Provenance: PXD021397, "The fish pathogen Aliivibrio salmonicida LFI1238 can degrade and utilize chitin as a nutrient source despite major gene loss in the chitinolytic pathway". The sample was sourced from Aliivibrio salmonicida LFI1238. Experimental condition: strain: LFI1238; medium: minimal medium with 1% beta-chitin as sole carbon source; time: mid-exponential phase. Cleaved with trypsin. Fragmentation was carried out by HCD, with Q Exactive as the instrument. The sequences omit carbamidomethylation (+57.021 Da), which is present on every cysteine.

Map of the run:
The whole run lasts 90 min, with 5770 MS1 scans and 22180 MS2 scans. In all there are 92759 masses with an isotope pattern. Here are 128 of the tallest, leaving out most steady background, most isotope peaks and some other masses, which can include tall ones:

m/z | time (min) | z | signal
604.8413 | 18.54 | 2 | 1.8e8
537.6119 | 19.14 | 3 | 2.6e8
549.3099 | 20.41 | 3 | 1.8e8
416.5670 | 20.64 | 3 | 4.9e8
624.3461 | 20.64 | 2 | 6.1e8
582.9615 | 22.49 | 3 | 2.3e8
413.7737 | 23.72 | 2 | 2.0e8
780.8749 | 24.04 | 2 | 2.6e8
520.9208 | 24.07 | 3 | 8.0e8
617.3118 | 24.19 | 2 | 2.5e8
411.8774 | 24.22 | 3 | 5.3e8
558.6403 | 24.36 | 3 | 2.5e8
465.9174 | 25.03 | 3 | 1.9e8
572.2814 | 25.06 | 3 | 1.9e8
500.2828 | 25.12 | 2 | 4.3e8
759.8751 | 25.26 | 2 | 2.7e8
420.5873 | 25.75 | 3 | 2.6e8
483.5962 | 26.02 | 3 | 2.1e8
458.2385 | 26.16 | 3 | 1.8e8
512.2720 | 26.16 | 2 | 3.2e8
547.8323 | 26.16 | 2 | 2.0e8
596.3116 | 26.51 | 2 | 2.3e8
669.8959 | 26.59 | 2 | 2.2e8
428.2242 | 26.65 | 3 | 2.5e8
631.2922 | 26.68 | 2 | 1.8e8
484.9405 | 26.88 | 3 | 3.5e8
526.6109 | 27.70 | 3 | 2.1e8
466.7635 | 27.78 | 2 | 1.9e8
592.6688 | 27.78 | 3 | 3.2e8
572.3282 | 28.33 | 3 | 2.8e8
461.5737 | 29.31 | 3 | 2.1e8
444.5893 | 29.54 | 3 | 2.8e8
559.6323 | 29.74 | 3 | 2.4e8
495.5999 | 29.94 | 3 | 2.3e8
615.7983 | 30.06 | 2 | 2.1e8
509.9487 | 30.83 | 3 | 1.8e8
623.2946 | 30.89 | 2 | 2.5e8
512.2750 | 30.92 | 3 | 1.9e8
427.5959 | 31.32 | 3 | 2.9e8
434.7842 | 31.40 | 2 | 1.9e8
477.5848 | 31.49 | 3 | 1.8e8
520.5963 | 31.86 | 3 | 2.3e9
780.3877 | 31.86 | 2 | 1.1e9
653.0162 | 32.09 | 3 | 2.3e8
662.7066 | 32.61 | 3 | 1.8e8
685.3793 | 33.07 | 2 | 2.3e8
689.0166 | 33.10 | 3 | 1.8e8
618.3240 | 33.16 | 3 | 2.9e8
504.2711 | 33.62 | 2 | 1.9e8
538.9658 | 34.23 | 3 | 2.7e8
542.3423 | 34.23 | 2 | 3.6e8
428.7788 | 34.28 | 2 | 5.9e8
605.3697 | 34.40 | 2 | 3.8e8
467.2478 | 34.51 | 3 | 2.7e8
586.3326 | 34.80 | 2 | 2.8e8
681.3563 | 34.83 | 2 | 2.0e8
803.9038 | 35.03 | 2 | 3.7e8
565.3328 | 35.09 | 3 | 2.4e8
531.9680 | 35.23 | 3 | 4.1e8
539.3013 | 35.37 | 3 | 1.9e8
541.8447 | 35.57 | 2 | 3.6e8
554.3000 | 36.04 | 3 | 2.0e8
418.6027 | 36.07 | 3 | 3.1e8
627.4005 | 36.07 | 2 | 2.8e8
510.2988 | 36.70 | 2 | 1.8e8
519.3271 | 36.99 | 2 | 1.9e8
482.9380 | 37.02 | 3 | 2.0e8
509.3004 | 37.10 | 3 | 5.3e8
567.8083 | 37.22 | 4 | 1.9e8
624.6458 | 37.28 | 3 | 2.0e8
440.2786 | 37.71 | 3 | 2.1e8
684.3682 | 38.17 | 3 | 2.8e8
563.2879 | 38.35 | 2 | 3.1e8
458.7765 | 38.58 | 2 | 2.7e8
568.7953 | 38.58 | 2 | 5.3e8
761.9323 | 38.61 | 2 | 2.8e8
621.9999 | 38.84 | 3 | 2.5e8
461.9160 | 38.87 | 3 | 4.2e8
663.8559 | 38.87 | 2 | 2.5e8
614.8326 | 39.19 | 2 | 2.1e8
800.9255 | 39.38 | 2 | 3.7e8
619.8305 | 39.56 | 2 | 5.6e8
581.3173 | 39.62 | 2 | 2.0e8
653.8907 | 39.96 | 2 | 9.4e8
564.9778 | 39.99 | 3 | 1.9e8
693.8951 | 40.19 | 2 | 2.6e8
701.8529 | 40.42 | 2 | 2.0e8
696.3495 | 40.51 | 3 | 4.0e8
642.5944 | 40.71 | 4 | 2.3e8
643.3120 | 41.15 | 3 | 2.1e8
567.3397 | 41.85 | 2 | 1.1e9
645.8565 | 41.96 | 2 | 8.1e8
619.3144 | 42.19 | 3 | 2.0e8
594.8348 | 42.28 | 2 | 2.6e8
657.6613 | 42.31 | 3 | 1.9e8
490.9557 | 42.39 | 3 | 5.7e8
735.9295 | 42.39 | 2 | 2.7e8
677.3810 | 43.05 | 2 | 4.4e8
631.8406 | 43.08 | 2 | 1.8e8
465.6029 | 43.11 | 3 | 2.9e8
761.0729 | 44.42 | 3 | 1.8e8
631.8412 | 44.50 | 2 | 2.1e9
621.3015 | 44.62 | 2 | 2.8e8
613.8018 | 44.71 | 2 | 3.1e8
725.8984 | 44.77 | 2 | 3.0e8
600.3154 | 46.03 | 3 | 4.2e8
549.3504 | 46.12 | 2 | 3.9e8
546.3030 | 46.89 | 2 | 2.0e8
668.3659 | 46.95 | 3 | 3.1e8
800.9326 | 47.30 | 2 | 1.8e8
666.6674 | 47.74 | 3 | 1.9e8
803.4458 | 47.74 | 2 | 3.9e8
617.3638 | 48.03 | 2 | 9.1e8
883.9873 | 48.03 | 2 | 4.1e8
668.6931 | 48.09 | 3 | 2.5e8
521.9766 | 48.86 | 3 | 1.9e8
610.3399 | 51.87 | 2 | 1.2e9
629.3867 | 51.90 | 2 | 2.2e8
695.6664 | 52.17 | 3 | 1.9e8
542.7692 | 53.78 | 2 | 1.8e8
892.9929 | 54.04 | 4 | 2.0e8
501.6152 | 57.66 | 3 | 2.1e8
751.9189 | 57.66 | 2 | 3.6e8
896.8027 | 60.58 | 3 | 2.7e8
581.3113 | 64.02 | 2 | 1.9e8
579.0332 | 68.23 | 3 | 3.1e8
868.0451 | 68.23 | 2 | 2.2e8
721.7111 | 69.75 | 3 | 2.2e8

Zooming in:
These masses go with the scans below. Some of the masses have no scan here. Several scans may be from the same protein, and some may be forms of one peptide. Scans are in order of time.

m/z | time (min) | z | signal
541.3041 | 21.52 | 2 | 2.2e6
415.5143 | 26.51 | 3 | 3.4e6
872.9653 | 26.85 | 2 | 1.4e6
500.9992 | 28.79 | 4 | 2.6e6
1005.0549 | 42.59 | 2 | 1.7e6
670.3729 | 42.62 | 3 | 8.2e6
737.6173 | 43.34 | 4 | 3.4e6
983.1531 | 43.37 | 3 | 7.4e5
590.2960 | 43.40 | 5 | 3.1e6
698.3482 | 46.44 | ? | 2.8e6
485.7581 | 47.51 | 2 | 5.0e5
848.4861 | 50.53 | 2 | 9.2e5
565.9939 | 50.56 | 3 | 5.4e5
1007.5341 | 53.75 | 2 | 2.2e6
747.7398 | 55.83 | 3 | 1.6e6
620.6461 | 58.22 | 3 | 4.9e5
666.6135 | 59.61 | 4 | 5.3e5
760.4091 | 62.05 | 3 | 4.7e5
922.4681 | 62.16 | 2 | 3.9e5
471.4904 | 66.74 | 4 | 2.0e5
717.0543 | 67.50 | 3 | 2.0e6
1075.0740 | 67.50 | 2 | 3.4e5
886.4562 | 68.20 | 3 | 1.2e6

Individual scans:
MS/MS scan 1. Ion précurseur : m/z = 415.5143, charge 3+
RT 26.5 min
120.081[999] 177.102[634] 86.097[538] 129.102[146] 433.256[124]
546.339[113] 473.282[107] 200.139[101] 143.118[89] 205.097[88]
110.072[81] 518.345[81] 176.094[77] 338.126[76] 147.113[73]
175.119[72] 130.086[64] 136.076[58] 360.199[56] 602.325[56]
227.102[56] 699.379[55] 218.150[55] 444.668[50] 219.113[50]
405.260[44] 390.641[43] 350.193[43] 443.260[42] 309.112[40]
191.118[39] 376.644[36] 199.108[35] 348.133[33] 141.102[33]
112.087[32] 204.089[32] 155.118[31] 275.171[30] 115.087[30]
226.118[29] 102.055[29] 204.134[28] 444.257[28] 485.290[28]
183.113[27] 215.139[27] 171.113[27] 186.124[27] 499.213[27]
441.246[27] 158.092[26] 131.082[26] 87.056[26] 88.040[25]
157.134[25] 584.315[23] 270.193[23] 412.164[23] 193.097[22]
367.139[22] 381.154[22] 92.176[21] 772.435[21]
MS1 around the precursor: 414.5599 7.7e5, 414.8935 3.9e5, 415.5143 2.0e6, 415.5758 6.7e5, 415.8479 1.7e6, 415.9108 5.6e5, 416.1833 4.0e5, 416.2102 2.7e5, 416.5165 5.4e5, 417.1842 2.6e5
Identified fragments: -
Candidate: no confident match

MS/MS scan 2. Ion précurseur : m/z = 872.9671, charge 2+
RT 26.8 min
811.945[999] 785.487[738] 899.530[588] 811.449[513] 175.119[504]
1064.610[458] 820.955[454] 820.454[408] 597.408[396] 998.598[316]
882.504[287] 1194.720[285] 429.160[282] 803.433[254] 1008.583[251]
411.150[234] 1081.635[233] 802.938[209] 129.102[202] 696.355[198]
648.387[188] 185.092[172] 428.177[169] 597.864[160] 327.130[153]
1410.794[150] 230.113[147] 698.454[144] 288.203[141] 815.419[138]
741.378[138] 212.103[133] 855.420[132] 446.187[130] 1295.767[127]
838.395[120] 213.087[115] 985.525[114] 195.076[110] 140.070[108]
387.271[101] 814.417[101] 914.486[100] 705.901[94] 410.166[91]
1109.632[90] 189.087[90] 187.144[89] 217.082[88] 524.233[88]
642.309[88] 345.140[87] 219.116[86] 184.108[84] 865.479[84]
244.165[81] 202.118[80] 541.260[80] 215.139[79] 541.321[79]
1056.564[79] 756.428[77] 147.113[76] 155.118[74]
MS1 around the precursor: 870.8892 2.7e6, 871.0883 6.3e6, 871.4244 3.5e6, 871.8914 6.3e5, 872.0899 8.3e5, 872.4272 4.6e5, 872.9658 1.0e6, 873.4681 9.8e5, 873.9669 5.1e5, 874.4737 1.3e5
Identified fragments: -
Candidate: unassigned

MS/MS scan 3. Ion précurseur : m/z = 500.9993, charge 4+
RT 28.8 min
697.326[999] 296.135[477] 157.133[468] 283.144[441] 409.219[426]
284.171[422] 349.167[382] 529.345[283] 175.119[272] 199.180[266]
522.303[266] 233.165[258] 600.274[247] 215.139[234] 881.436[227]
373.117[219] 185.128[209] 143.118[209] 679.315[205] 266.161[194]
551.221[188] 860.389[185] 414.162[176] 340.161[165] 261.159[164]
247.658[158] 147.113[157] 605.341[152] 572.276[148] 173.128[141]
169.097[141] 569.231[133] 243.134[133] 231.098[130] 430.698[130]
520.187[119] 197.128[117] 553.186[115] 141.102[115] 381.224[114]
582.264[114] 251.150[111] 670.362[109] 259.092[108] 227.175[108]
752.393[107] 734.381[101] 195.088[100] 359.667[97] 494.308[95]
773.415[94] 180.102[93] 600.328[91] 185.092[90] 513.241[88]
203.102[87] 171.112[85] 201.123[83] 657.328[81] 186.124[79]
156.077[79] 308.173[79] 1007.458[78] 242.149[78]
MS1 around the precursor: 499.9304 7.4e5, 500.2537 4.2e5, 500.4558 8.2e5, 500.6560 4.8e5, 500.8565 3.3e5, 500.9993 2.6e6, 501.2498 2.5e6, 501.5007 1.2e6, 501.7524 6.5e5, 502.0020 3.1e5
Identified fragments: 147.11 = y1 +K, 284.17 = y2 +H, 513.24 = y4 +ND, 600.27 = y5 +S, 697.33 = y6 +P, 349.17 = y6^2, 860.39 = y7 +Y, 430.70 = y7^2, 1007.46 = y8 +F, 296.14 = b3 +TGH, 409.22 = b4 +L, 522.30 = b5 +I, 752.39 = b7 +TE, 881.44 = b8 +E, 266.16 = y2-H2O, 582.26 = y5-H2O, 679.32 = y6-H2O, 340.16 = y6-H2O^2, 605.34 = b6-H2O, 734.38 = b7-H2O, 381.22 = a4, 494.31 = a5, 185.09 = internal PS, 195.09 = internal GH, 197.13 = internal IT-H2O, 199.18 = internal LI-CO, 203.10 = internal TE-CO, 215.14 = internal IT, 227.18 = internal LI, 231.10 = internal TE, 233.17 = internal LF-CO, 243.13 = internal EL, 251.15 = internal HL, 259.09 = internal EE, 261.16 = internal LF, 308.17 = internal GHL, 414.16 = internal PSND, 551.22 = internal PSNDH
Candidate: TGHLITEELFYPSNDHK
Probability correct: 99%

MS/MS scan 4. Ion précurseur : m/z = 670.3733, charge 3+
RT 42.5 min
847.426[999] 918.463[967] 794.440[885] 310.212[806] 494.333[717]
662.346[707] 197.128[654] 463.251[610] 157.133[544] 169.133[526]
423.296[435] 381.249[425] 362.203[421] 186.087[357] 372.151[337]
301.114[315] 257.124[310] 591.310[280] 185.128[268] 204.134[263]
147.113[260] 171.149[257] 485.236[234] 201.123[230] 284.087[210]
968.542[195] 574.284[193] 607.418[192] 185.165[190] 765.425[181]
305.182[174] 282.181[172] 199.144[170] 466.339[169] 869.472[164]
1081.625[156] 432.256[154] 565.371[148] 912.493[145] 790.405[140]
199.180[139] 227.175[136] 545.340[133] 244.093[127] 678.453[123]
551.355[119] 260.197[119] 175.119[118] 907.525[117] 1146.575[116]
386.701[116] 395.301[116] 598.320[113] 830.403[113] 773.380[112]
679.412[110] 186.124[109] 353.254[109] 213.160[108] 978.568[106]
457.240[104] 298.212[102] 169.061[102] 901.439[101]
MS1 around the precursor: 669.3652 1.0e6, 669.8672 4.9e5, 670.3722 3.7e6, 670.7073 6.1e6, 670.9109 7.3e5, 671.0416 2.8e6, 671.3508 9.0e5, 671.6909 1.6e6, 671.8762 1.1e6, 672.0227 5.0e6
Identified fragments: 147.11 = y1 +K, 204.13 = y2 +G, 305.18 = y3 +T, 362.20 = y4 +G, 463.25 = y5 +T, 591.31 = y6 +Q, 662.35 = y7 +A, 790.41 = y8 +Q, 847.43 = y9 +G, 918.46 = y10 +A, 1146.58 = y12 +DI, 185.13 = b2 +AL, 282.18 = b3 +P, 381.25 = b4 +V, 494.33 = b5 +L, 607.42 = b6 +L, 678.45 = b7 +A, 978.57 = b10 +GQD, 186.12 = y2-H2O, 574.28 = y6-NH3, 773.38 = y8-NH3, 386.70 = y8-H2O^2, 830.40 = y9-NH3, 901.44 = y10-NH3, 157.13 = a2, 353.25 = a4, 466.34 = a5, 169.13 = internal PV-CO, 185.17 = internal VL-CO, 186.09 = internal GQ, 197.13 = internal PV, 199.18 = internal LL-CO, 213.16 = internal VL, 227.18 = internal LL, 244.09 = internal QD, 257.12 = internal AGQ, 298.21 = internal LLA, 301.11 = internal GQD, 310.21 = internal LPV, 372.15 = internal AGQD, 423.30 = internal LPVL, 551.36 = internal PVLLAG
Candidate: ALPVLLAGQDIAGQAQTGTGK
Probability correct: 99%
Further peaks fit a co-eluting peptide: VKADIPLSEM(ox)FGYIGSLR, 3+, precursor 671.36. Ions: 175.12 = y1, 432.26 = y4, 545.34 = y5, 765.43 = y7, 912.49 = y8

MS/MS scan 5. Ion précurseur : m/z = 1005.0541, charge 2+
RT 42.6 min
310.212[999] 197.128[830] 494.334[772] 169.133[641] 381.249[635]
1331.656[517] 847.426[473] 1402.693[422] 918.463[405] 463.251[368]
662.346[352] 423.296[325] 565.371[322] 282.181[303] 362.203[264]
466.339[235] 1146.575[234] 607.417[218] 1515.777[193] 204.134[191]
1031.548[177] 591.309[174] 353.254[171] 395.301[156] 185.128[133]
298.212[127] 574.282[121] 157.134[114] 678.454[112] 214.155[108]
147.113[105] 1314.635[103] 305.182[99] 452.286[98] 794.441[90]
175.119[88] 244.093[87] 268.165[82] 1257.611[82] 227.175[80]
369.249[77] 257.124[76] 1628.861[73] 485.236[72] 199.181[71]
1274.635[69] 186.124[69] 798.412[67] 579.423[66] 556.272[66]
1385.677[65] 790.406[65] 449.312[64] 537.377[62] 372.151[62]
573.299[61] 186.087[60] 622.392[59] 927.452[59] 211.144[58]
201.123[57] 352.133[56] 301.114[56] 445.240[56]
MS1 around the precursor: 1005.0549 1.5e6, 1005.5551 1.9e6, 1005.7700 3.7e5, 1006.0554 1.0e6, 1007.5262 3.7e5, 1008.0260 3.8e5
The same neutral mass as scan 4, at another charge and at about the same time. Recurring here: scan 4's y4, y5, y6, y7, y8, y9, y10 and y12.
Identified fragments: 147.11 = y1 +K, 204.13 = y2 +G, 305.18 = y3 +T, 362.20 = y4 +G, 463.25 = y5 +T, 591.31 = y6 +Q, 662.35 = y7 +A, 790.41 = y8 +Q, 847.43 = y9 +G, 918.46 = y10 +A, 1031.55 = y11 +I, 1146.58 = y12 +D, 1274.64 = y13 +Q, 1331.66 = y14 +G, 1402.69 = y15 +A, 1515.78 = y16 +L, 1628.86 = y17 +L, 185.13 = b2 +AL, 282.18 = b3 +P, 381.25 = b4 +V, 494.33 = b5 +L, 607.42 = b6 +L, 678.45 = b7 +A, 186.12 = y2-H2O, 445.24 = y5-H2O, 573.30 = y6-H2O, 574.28 = y6-NH3, 1257.61 = y13-NH3, 1314.64 = y14-NH3, 1385.68 = y15-NH3, 157.13 = a2, 353.25 = a4, 466.34 = a5, 579.42 = a6, 169.13 = internal PV-CO, 186.09 = internal GQ, 197.13 = internal PV, 199.18 = internal LL-CO, 211.14 = internal LP, 227.18 = internal LL, 244.09 = internal QD, 257.12 = internal AGQ, 298.21 = internal LLA, 301.11 = internal GQD, 310.21 = internal LPV, 372.15 = internal AGQD, 423.30 = internal LPVL
Candidate: ALPVLLAGQDIAGQAQTGTGK
Probability correct: 99%

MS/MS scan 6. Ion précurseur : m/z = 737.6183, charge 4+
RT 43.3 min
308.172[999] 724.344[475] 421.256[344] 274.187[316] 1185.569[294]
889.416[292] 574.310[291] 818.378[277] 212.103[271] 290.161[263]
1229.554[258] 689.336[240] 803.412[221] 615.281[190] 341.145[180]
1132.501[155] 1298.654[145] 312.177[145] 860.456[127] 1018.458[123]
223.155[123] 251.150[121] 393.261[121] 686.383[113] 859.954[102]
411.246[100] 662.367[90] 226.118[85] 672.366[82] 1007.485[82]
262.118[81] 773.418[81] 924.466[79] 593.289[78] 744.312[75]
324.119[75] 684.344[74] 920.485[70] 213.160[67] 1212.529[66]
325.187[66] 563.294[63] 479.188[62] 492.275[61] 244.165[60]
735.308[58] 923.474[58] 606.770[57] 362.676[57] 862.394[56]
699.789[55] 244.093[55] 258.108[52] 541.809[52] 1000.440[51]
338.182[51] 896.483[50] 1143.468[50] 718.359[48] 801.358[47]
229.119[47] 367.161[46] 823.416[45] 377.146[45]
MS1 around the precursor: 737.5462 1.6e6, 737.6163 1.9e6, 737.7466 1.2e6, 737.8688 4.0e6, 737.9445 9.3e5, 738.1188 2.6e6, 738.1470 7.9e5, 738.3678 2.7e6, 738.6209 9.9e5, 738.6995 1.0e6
Identified fragments: 312.18 = y2 +HR, 411.25 = y3 +V, 574.31 = y4 +Y, 689.34 = y5 +D, 818.38 = y6 +E, 889.42 = y7 +A, 1018.46 = y8 +E, 1132.50 = y9 +N, 1229.55 = y10 +P, 615.28 = y10^2, 308.17 = b3 +GLH, 421.26 = b4 +I, 492.28 = b9^2, 541.81 = b10^2 +V, 672.37 = b12^2 +FN, 803.41 = b14^2 +FD, 859.95 = b15^2 +L, 801.36 = y6-NH3, 1000.44 = y8-H2O, 1212.53 = y10-NH3, 606.77 = y10-NH3^2, 290.16 = b3-H2O, 393.26 = a4, 212.10 = internal PN, 223.16 = internal LH-CO, 226.12 = internal PQ, 229.12 = internal DL, 244.09 = internal NE, 251.15 = internal LH, 262.12 = internal FN, 325.19 = internal PQV, 338.18 = internal VTH, 341.15 = internal PNE, 377.15 = internal NFD, 563.29 = internal PQVTH, 662.37 = internal PQVTHV, 860.46 = b15^2+i
Candidate: GLHIPQVTHVFNFDLPNEAEDYVHR
Probability correct: 99%

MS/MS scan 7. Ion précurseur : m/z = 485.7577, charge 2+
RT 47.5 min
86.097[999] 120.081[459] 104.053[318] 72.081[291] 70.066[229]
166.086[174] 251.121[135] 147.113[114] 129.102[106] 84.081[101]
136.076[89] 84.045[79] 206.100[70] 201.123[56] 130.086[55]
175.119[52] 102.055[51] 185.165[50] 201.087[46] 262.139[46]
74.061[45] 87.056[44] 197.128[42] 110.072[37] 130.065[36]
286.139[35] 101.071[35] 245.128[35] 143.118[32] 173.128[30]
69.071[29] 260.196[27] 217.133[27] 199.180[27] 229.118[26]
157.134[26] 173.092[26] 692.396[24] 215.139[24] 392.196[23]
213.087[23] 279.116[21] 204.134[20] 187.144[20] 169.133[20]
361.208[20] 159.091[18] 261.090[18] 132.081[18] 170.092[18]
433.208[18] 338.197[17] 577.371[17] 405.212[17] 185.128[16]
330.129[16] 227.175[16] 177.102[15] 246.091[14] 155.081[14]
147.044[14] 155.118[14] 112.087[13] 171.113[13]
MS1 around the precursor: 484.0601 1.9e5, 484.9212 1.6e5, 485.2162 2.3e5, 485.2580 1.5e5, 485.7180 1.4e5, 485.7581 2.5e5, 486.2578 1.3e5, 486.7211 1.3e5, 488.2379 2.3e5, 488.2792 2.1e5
Identified fragments: 147.11 = y1 +K, 260.20 = y2 +I, 577.37 = y5 +LGF, 692.40 = y6 +D, 279.12 = b2 +MF, 129.10 = y1-H2O, 130.09 = y1-NH3, 251.12 = a2, 143.12 = internal LG-CO, 171.11 = internal LG, 201.12 = internal DL-CO, 229.12 = internal DL, 286.14 = internal DLG, 433.21 = internal FDLG, 84.08 = imm. K-NH3, 86.10 = imm. L/I, 104.05 = imm. M, 120.08 = imm. F
Candidate: MFDLGFIK
Probability correct: 98%

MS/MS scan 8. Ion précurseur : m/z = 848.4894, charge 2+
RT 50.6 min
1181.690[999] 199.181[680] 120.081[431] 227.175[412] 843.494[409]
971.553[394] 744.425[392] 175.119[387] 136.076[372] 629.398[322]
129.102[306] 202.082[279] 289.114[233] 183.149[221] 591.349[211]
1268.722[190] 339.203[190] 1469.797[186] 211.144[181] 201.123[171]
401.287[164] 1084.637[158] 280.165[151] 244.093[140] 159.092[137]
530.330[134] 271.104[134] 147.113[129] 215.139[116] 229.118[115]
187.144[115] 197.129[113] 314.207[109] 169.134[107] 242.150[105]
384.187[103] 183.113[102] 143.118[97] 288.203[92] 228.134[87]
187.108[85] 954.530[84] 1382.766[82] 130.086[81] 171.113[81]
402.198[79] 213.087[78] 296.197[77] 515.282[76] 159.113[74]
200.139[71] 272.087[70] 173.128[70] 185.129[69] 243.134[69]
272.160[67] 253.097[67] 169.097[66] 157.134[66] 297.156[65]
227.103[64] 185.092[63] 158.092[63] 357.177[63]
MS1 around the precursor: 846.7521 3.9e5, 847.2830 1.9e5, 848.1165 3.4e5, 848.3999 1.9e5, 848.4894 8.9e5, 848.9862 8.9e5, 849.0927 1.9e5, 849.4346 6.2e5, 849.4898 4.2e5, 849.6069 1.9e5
Identified fragments: 175.12 = y1 +R, 288.20 = y2 +L, 401.29 = y3 +L, 530.33 = y4 +E, 629.40 = y5 +V, 744.43 = y6 +D, 843.49 = y7 +V, 971.55 = y8 +Q, 1084.64 = y9 +L, 1181.69 = y10 +P, 591.35 = y10^2, 1268.72 = y11 +S, 1382.77 = y12 +N, 1469.80 = y13 +S, 227.18 = b2 +LL, 314.21 = b3 +S, 515.28 = b5 +NS, 158.09 = y1-NH3, 954.53 = y8-NH3, 296.20 = b3-H2O, 199.18 = a2, 173.13 = internal LS-CO, 183.11 = internal LS-H2O, 183.15 = internal PL-CO, 185.09 = internal SP, 200.14 = internal QV-CO, 201.12 = internal LS, 202.08 = internal SN, 211.14 = internal PL, 215.14 = internal EL-CO, 228.13 = internal QV, 229.12 = internal VE, 242.15 = internal LQ, 243.13 = internal EL, 271.10 = internal SNS-H2O, 289.11 = internal SNS, 339.20 = internal PLQ, 402.20 = internal LSNS
Candidate: LLSNSPLQVDVELLR
Probability correct: 99%

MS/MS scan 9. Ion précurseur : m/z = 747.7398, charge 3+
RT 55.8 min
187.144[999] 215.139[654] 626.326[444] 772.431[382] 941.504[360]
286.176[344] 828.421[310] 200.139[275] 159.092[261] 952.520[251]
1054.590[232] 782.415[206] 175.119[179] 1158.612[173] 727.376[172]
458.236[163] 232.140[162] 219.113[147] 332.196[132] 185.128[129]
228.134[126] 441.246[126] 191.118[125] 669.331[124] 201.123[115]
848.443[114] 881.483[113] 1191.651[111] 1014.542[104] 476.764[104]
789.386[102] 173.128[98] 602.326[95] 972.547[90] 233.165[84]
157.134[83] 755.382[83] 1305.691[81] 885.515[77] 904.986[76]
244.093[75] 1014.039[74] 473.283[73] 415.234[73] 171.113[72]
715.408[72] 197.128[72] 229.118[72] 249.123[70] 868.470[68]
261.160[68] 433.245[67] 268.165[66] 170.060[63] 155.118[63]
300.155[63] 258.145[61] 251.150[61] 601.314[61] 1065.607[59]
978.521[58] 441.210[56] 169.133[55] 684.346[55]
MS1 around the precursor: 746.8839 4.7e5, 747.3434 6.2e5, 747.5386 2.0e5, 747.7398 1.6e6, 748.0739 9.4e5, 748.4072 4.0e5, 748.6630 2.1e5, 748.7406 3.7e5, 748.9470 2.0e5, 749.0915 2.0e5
Identified fragments: 175.12 = y1 +R, 232.14 = y2 +G, 458.24 = y4 +PE, 626.33 = y6 +PA, 727.38 = y7 +T, 828.42 = y8 +T, 941.50 = y9 +L, 1054.59 = y10 +L, 1191.65 = y11 +H, 1305.69 = y12 +N, 848.44 = y16^2, 904.99 = y17^2 +L, 978.52 = y18^2 +F, 1014.04 = y19^2 +A, 215.14 = b2 +TL, 286.18 = b3 +A, 433.25 = b4 +F, 441.21 = y4-NH3, 197.13 = b2-H2O, 268.17 = b3-H2O, 415.23 = b4-H2O, 187.14 = a2, 157.13 = internal LA-CO, 185.13 = internal LA, 191.12 = internal AF-CO, 219.11 = internal AF, 233.17 = internal FL-CO, 249.12 = internal TF, 251.15 = internal HL, 261.16 = internal FL, 300.16 = internal TTP, 332.20 = internal LAF, 1014.54 = y19^2+i
Candidate: TLAFLAATFNHLLTTPAPEGR
Probability correct: 99%

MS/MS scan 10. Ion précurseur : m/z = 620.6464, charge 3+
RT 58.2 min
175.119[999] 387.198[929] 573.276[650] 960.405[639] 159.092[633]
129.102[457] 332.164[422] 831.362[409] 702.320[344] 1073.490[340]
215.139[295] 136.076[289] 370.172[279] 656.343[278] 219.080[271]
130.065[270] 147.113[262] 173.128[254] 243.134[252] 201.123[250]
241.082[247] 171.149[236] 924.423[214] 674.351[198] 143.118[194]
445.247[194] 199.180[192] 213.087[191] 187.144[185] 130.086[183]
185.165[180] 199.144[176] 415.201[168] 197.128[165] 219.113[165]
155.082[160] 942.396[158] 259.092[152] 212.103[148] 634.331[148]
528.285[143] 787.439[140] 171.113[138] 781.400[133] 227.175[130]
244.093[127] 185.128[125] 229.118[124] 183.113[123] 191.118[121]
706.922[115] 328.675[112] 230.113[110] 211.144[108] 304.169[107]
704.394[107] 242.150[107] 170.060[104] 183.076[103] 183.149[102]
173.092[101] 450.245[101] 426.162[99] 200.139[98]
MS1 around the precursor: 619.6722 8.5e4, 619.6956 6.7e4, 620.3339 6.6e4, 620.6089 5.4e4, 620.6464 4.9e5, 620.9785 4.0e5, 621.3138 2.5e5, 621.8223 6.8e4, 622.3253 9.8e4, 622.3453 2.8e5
Identified fragments: 175.12 = y1 +R, 387.20 = y3 +PD, 573.28 = y4 +W, 702.32 = y5 +E, 831.36 = y6 +E, 960.41 = y7 +E, 1073.49 = y8 +I, 219.08 = b2 +M(ox)A, 332.16 = b3 +L, 445.25 = b4 +L, 674.35 = b6 +QT, 787.44 = b7 +L, 370.17 = y3-NH3, 942.40 = y7-H2O, 155.08 = b2-CH4SO, 656.34 = b6-H2O, 304.17 = a3, 185.13 = internal AL, 187.14 = internal TL-CO, 197.13 = internal TL-H2O, 199.18 = internal LL-CO, 212.10 = internal QT-H2O, 213.09 = internal PD, 215.14 = internal TL, 227.18 = internal LL, 230.11 = internal QT, 241.08 = internal EE-H2O, 242.15 = internal LQ, 243.13 = internal IE, 259.09 = internal EE, 159.09 = imm. W
Candidate: M(ox)ALLQTLIEEEWPDR
Probability correct: 99%

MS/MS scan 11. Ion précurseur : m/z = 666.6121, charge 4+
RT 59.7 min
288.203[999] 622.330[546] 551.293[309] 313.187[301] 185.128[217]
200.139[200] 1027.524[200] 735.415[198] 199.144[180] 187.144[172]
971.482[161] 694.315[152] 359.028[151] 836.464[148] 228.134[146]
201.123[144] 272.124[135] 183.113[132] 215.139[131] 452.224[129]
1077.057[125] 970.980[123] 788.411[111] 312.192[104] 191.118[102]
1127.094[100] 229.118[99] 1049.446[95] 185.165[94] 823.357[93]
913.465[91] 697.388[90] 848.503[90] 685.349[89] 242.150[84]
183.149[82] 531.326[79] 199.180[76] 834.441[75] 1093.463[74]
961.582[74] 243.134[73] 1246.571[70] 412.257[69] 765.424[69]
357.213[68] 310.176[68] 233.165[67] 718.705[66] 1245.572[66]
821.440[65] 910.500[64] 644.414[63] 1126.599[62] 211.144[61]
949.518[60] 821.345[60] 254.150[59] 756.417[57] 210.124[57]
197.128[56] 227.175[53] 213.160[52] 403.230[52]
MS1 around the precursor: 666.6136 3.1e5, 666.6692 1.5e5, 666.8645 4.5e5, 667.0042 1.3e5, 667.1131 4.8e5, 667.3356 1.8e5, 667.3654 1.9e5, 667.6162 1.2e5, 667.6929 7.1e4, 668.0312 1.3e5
Identified fragments: 288.20 = y2 +IR, 403.23 = y3 +D, 531.33 = y4 +K, 644.41 = y5 +I, 848.50 = y7 +GF, 961.58 = y8 +L, 913.47 = y15^2, 970.98 = y16^2 +D, 1027.52 = y17^2 +L, 685.35 = y17^3, 1077.06 = y18^2 +V, 1126.60 = y19^2 +V, 185.13 = b2 +AI, 313.19 = b3 +Q, 412.26 = b4 +V, 357.21 = internal IKD, 971.48 = y16^2+i, 1127.09 = y19^2+i
Candidate: AIQVVVLDEADRMFDLGFIKDIR
Probability correct: 99%
Further peaks fit a co-eluting peptide: AFYDHWATGLTLAVNYR, 3+, precursor 666.67. Ions: 452.22 = y3, 551.29 = y4, 622.33 = y5, 735.42 = y6, 836.46 = y7, 1049.45 = b9

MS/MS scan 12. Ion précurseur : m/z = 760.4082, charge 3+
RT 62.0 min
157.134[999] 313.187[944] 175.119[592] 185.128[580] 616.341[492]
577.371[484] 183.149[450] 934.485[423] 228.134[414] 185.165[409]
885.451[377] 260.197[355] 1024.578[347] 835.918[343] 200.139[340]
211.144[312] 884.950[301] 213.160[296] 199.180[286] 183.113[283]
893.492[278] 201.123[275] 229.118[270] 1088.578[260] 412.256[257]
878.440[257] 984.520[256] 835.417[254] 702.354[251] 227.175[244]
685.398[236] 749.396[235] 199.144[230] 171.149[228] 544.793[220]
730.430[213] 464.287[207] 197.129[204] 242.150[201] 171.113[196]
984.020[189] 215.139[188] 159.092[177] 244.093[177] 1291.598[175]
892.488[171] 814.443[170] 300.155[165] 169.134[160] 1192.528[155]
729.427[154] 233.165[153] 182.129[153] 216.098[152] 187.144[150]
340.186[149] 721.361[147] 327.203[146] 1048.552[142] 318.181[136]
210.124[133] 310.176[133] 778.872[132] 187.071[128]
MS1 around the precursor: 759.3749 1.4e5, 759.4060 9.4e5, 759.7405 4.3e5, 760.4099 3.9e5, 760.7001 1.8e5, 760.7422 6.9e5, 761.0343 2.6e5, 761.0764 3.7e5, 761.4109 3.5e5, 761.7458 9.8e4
Compared with scan 11, this peptide measures about 384.22 Da lighter. Recurring here: scan 11's b2, b3 and b4. Moved by the same mass, divided by the ion's charge: that scan's y5 to 260.20 (y2 here), y7 to 464.29 (y4 here), y8 to 577.37 (y5 here), y15^2 to 721.36 (y12^2 here), y16^2 to 778.87 (y13^2 here).
Identified fragments: 260.20 = y2 +IK, 464.29 = y4 +GF, 577.37 = y5 +L, 721.36 = y12^2, 778.87 = y13^2 +D, 835.42 = y14^2 +L, 884.95 = y15^2 +V, 934.49 = y16^2 +V, 984.02 = y17^2 +V, 185.13 = b2 +AI, 313.19 = b3 +Q, 412.26 = b4 +V, 157.13 = a2, 318.18 = internal LGF, 327.20 = internal QVV, 835.92 = y14^2+i, 885.45 = y15^2+i, 984.52 = y17^2+i
Candidate: AIQVVVLDEADRMFDLGFIK
Probability correct: 99%

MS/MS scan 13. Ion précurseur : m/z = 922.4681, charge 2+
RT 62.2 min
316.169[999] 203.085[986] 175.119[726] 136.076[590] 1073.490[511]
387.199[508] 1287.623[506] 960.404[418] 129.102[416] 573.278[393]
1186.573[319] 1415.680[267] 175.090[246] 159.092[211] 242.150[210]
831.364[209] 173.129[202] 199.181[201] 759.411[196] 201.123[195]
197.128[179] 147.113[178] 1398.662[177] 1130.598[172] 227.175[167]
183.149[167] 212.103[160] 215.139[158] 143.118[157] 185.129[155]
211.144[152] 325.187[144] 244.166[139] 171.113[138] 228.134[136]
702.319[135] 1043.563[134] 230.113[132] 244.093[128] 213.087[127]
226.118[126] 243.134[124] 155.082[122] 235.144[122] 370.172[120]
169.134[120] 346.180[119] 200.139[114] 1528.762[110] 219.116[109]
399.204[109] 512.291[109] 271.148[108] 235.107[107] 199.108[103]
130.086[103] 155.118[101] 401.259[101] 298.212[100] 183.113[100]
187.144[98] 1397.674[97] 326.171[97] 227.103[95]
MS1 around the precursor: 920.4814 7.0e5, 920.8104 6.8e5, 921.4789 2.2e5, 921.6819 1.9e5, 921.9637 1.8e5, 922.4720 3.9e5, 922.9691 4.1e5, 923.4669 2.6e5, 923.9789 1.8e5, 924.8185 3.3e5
Relative to scan 10, this peptide measures about 16.00 Da lighter. Recurring here: scan 10's y1, y3, y4, y5, y6, y7 and y8. Shifted by that mass: that scan's b2 to 203.09, b3 to 316.17.
Identified fragments: 175.12 = y1 +R, 387.20 = y3 +PD, 573.28 = y4 +W, 702.32 = y5 +E, 831.36 = y6 +E, 960.40 = y7 +E, 1073.49 = y8 +I, 1186.57 = y9 +L, 1287.62 = y10 +T, 1415.68 = y11 +Q, 1528.76 = y12 +L, 203.09 = b2 +MA, 316.17 = b3 +L, 370.17 = y3-NH3, 1397.67 = y11-H2O, 1398.66 = y11-NH3, 175.09 = a2, 185.13 = internal AL, 187.14 = internal TL-CO, 197.13 = internal TL-H2O, 199.18 = internal LL-CO, 212.10 = internal QT-H2O, 213.09 = internal PD, 215.14 = internal TL, 227.18 = internal LL, 230.11 = internal QT, 242.15 = internal LQ, 243.13 = internal IE, 298.21 = internal ALL, 159.09 = imm. W
Candidate: MALLQTLIEEEWPDR
Probability correct: 99%

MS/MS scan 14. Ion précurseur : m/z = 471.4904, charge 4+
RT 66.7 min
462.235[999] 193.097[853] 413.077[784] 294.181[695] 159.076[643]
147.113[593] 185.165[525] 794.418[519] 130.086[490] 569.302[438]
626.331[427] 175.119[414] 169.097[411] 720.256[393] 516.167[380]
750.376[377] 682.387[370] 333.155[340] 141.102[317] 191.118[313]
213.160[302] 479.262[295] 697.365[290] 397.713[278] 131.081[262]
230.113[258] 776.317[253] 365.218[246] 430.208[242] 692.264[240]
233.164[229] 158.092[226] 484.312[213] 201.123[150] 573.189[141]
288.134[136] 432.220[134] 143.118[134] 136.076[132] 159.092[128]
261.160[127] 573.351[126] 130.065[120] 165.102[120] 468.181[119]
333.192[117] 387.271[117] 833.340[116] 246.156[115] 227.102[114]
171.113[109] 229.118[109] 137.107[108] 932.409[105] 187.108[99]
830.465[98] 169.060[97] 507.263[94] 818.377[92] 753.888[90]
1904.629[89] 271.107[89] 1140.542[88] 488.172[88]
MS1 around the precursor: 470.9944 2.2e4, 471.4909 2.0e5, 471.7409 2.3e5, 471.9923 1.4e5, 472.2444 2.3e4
Identified fragments: -
Candidate: unassigned

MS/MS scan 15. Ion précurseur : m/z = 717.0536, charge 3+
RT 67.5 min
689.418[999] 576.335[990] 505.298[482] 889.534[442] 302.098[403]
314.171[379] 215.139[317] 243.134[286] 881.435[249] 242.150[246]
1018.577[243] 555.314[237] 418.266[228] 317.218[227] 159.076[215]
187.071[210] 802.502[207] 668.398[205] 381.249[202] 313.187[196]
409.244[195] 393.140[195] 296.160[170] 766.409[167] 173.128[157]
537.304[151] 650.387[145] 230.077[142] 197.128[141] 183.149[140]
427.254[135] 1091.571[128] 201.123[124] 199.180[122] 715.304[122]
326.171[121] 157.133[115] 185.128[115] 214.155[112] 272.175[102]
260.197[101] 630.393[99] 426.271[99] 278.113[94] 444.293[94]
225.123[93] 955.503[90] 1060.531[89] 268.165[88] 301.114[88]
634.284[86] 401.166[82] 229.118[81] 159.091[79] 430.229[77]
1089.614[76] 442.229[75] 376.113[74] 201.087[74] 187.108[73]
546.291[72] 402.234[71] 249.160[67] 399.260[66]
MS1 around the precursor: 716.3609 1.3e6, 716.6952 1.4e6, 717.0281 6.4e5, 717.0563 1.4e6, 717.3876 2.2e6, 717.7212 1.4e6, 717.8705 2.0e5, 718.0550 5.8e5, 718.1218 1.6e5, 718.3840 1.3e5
Identified fragments: 260.20 = y2 +LK, 317.22 = y3 +G, 418.27 = y4 +T, 505.30 = y5 +S, 576.34 = y6 +A, 689.42 = y7 +I, 802.50 = y8 +L, 889.53 = y9 +S, 1018.58 = y10 +E, 1089.61 = y11 +A, 243.13 = b2 +EL, 314.17 = b3 +A, 427.25 = b4 +I, 555.31 = b5 +Q, 668.40 = b6 +I, 1060.53 = b9 +YND, 201.12 = y4-NH3^2, 225.12 = b2-H2O, 296.16 = b3-H2O, 409.24 = b4-H2O, 537.30 = b5-H2O, 650.39 = b6-H2O, 215.14 = a2, 399.26 = a4, 157.13 = internal LA-CO, 159.08 = internal AS, 185.13 = internal LA, 201.09 = internal AE, 214.16 = internal IQ-CO, 230.08 = internal ND, 242.15 = internal IQ, 278.11 = internal YN, 301.11 = internal NDA, 313.19 = internal AIQ, 393.14 = internal YND, 426.27 = internal LAIQ
Candidate: ELAIQIYNDAESLIASTGLK
Probability correct: 99%
Further peaks fit a co-eluting peptide: DADVQWIIDPLDGTTNFVK, 3+, precursor 716.36. Ions: 187.07 = b2, 302.10 = b3, 401.17 = b4, 715.30 = b6, 766.41 = y7, 881.44 = y8, 1091.57 = y10

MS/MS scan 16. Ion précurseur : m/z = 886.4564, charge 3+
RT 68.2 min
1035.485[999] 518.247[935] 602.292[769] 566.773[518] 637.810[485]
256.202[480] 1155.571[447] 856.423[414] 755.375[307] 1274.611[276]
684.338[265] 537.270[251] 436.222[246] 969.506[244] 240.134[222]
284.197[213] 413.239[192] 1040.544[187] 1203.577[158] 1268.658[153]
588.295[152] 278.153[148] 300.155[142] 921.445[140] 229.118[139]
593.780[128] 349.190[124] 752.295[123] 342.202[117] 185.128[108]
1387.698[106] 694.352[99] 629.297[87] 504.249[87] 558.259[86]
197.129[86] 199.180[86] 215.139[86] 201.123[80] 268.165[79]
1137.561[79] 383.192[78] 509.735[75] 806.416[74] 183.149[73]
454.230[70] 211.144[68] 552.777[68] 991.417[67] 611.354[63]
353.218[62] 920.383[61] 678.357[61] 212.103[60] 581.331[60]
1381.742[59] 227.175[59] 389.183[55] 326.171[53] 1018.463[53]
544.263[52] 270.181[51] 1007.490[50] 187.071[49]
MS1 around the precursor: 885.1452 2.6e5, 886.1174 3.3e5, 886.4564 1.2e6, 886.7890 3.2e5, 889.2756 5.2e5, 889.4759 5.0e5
Identified fragments: -
Candidate: unassigned

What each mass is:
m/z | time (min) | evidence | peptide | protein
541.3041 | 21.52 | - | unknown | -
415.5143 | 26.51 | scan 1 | unknown | -
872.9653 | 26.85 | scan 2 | unknown | -
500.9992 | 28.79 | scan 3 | TGHLITEELFYPSNDHK | rhlB
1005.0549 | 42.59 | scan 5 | ALPVLLAGQDIAGQAQTGTGK | rhlB
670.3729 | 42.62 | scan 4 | ALPVLLAGQDIAGQAQTGTGK | rhlB
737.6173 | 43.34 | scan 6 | GLHIPQVTHVFNFDLPNEAEDYVHR | rhlB
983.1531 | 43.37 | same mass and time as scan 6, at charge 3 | GLHIPQVTHVFNFDLPNEAEDYVHR | rhlB
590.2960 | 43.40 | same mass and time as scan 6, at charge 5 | GLHIPQVTHVFNFDLPNEAEDYVHR | rhlB
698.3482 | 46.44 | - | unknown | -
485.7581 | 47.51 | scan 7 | MFDLGFIK | rhlB
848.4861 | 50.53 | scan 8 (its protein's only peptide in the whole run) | LLSNSPLQVDVELLR | metAS (rests on one peptide)
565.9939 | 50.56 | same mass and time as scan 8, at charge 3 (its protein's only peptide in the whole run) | LLSNSPLQVDVELLR | metAS (rests on one peptide)
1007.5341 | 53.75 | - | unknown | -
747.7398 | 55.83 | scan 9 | TLAFLAATFNHLLTTPAPEGR | rhlB
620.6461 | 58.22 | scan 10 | M(ox)ALLQTLIEEEWPDR | rhlB
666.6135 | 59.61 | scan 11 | AIQVVVLDEADRMFDLGFIKDIR | rhlB
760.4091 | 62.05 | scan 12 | AIQVVVLDEADRMFDLGFIK | rhlB
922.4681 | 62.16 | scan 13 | MALLQTLIEEEWPDR | rhlB
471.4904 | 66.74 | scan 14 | unknown | -
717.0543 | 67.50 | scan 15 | ELAIQIYNDAESLIASTGLK | rhlB
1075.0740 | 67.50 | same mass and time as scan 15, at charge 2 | ELAIQIYNDAESLIASTGLK | rhlB
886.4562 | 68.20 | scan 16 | unknown | -

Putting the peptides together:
- Scans 3, 4, 5, 6, 7, 9, 10, 11, 12, 13 and 15: 9 peptides of ATP-dependent RNA helicase RhlB (rhlB, B6EPA4). These scans cover residues 39-80, 95-114, 158-180, 227-258 and 319-343 of its 434 residues.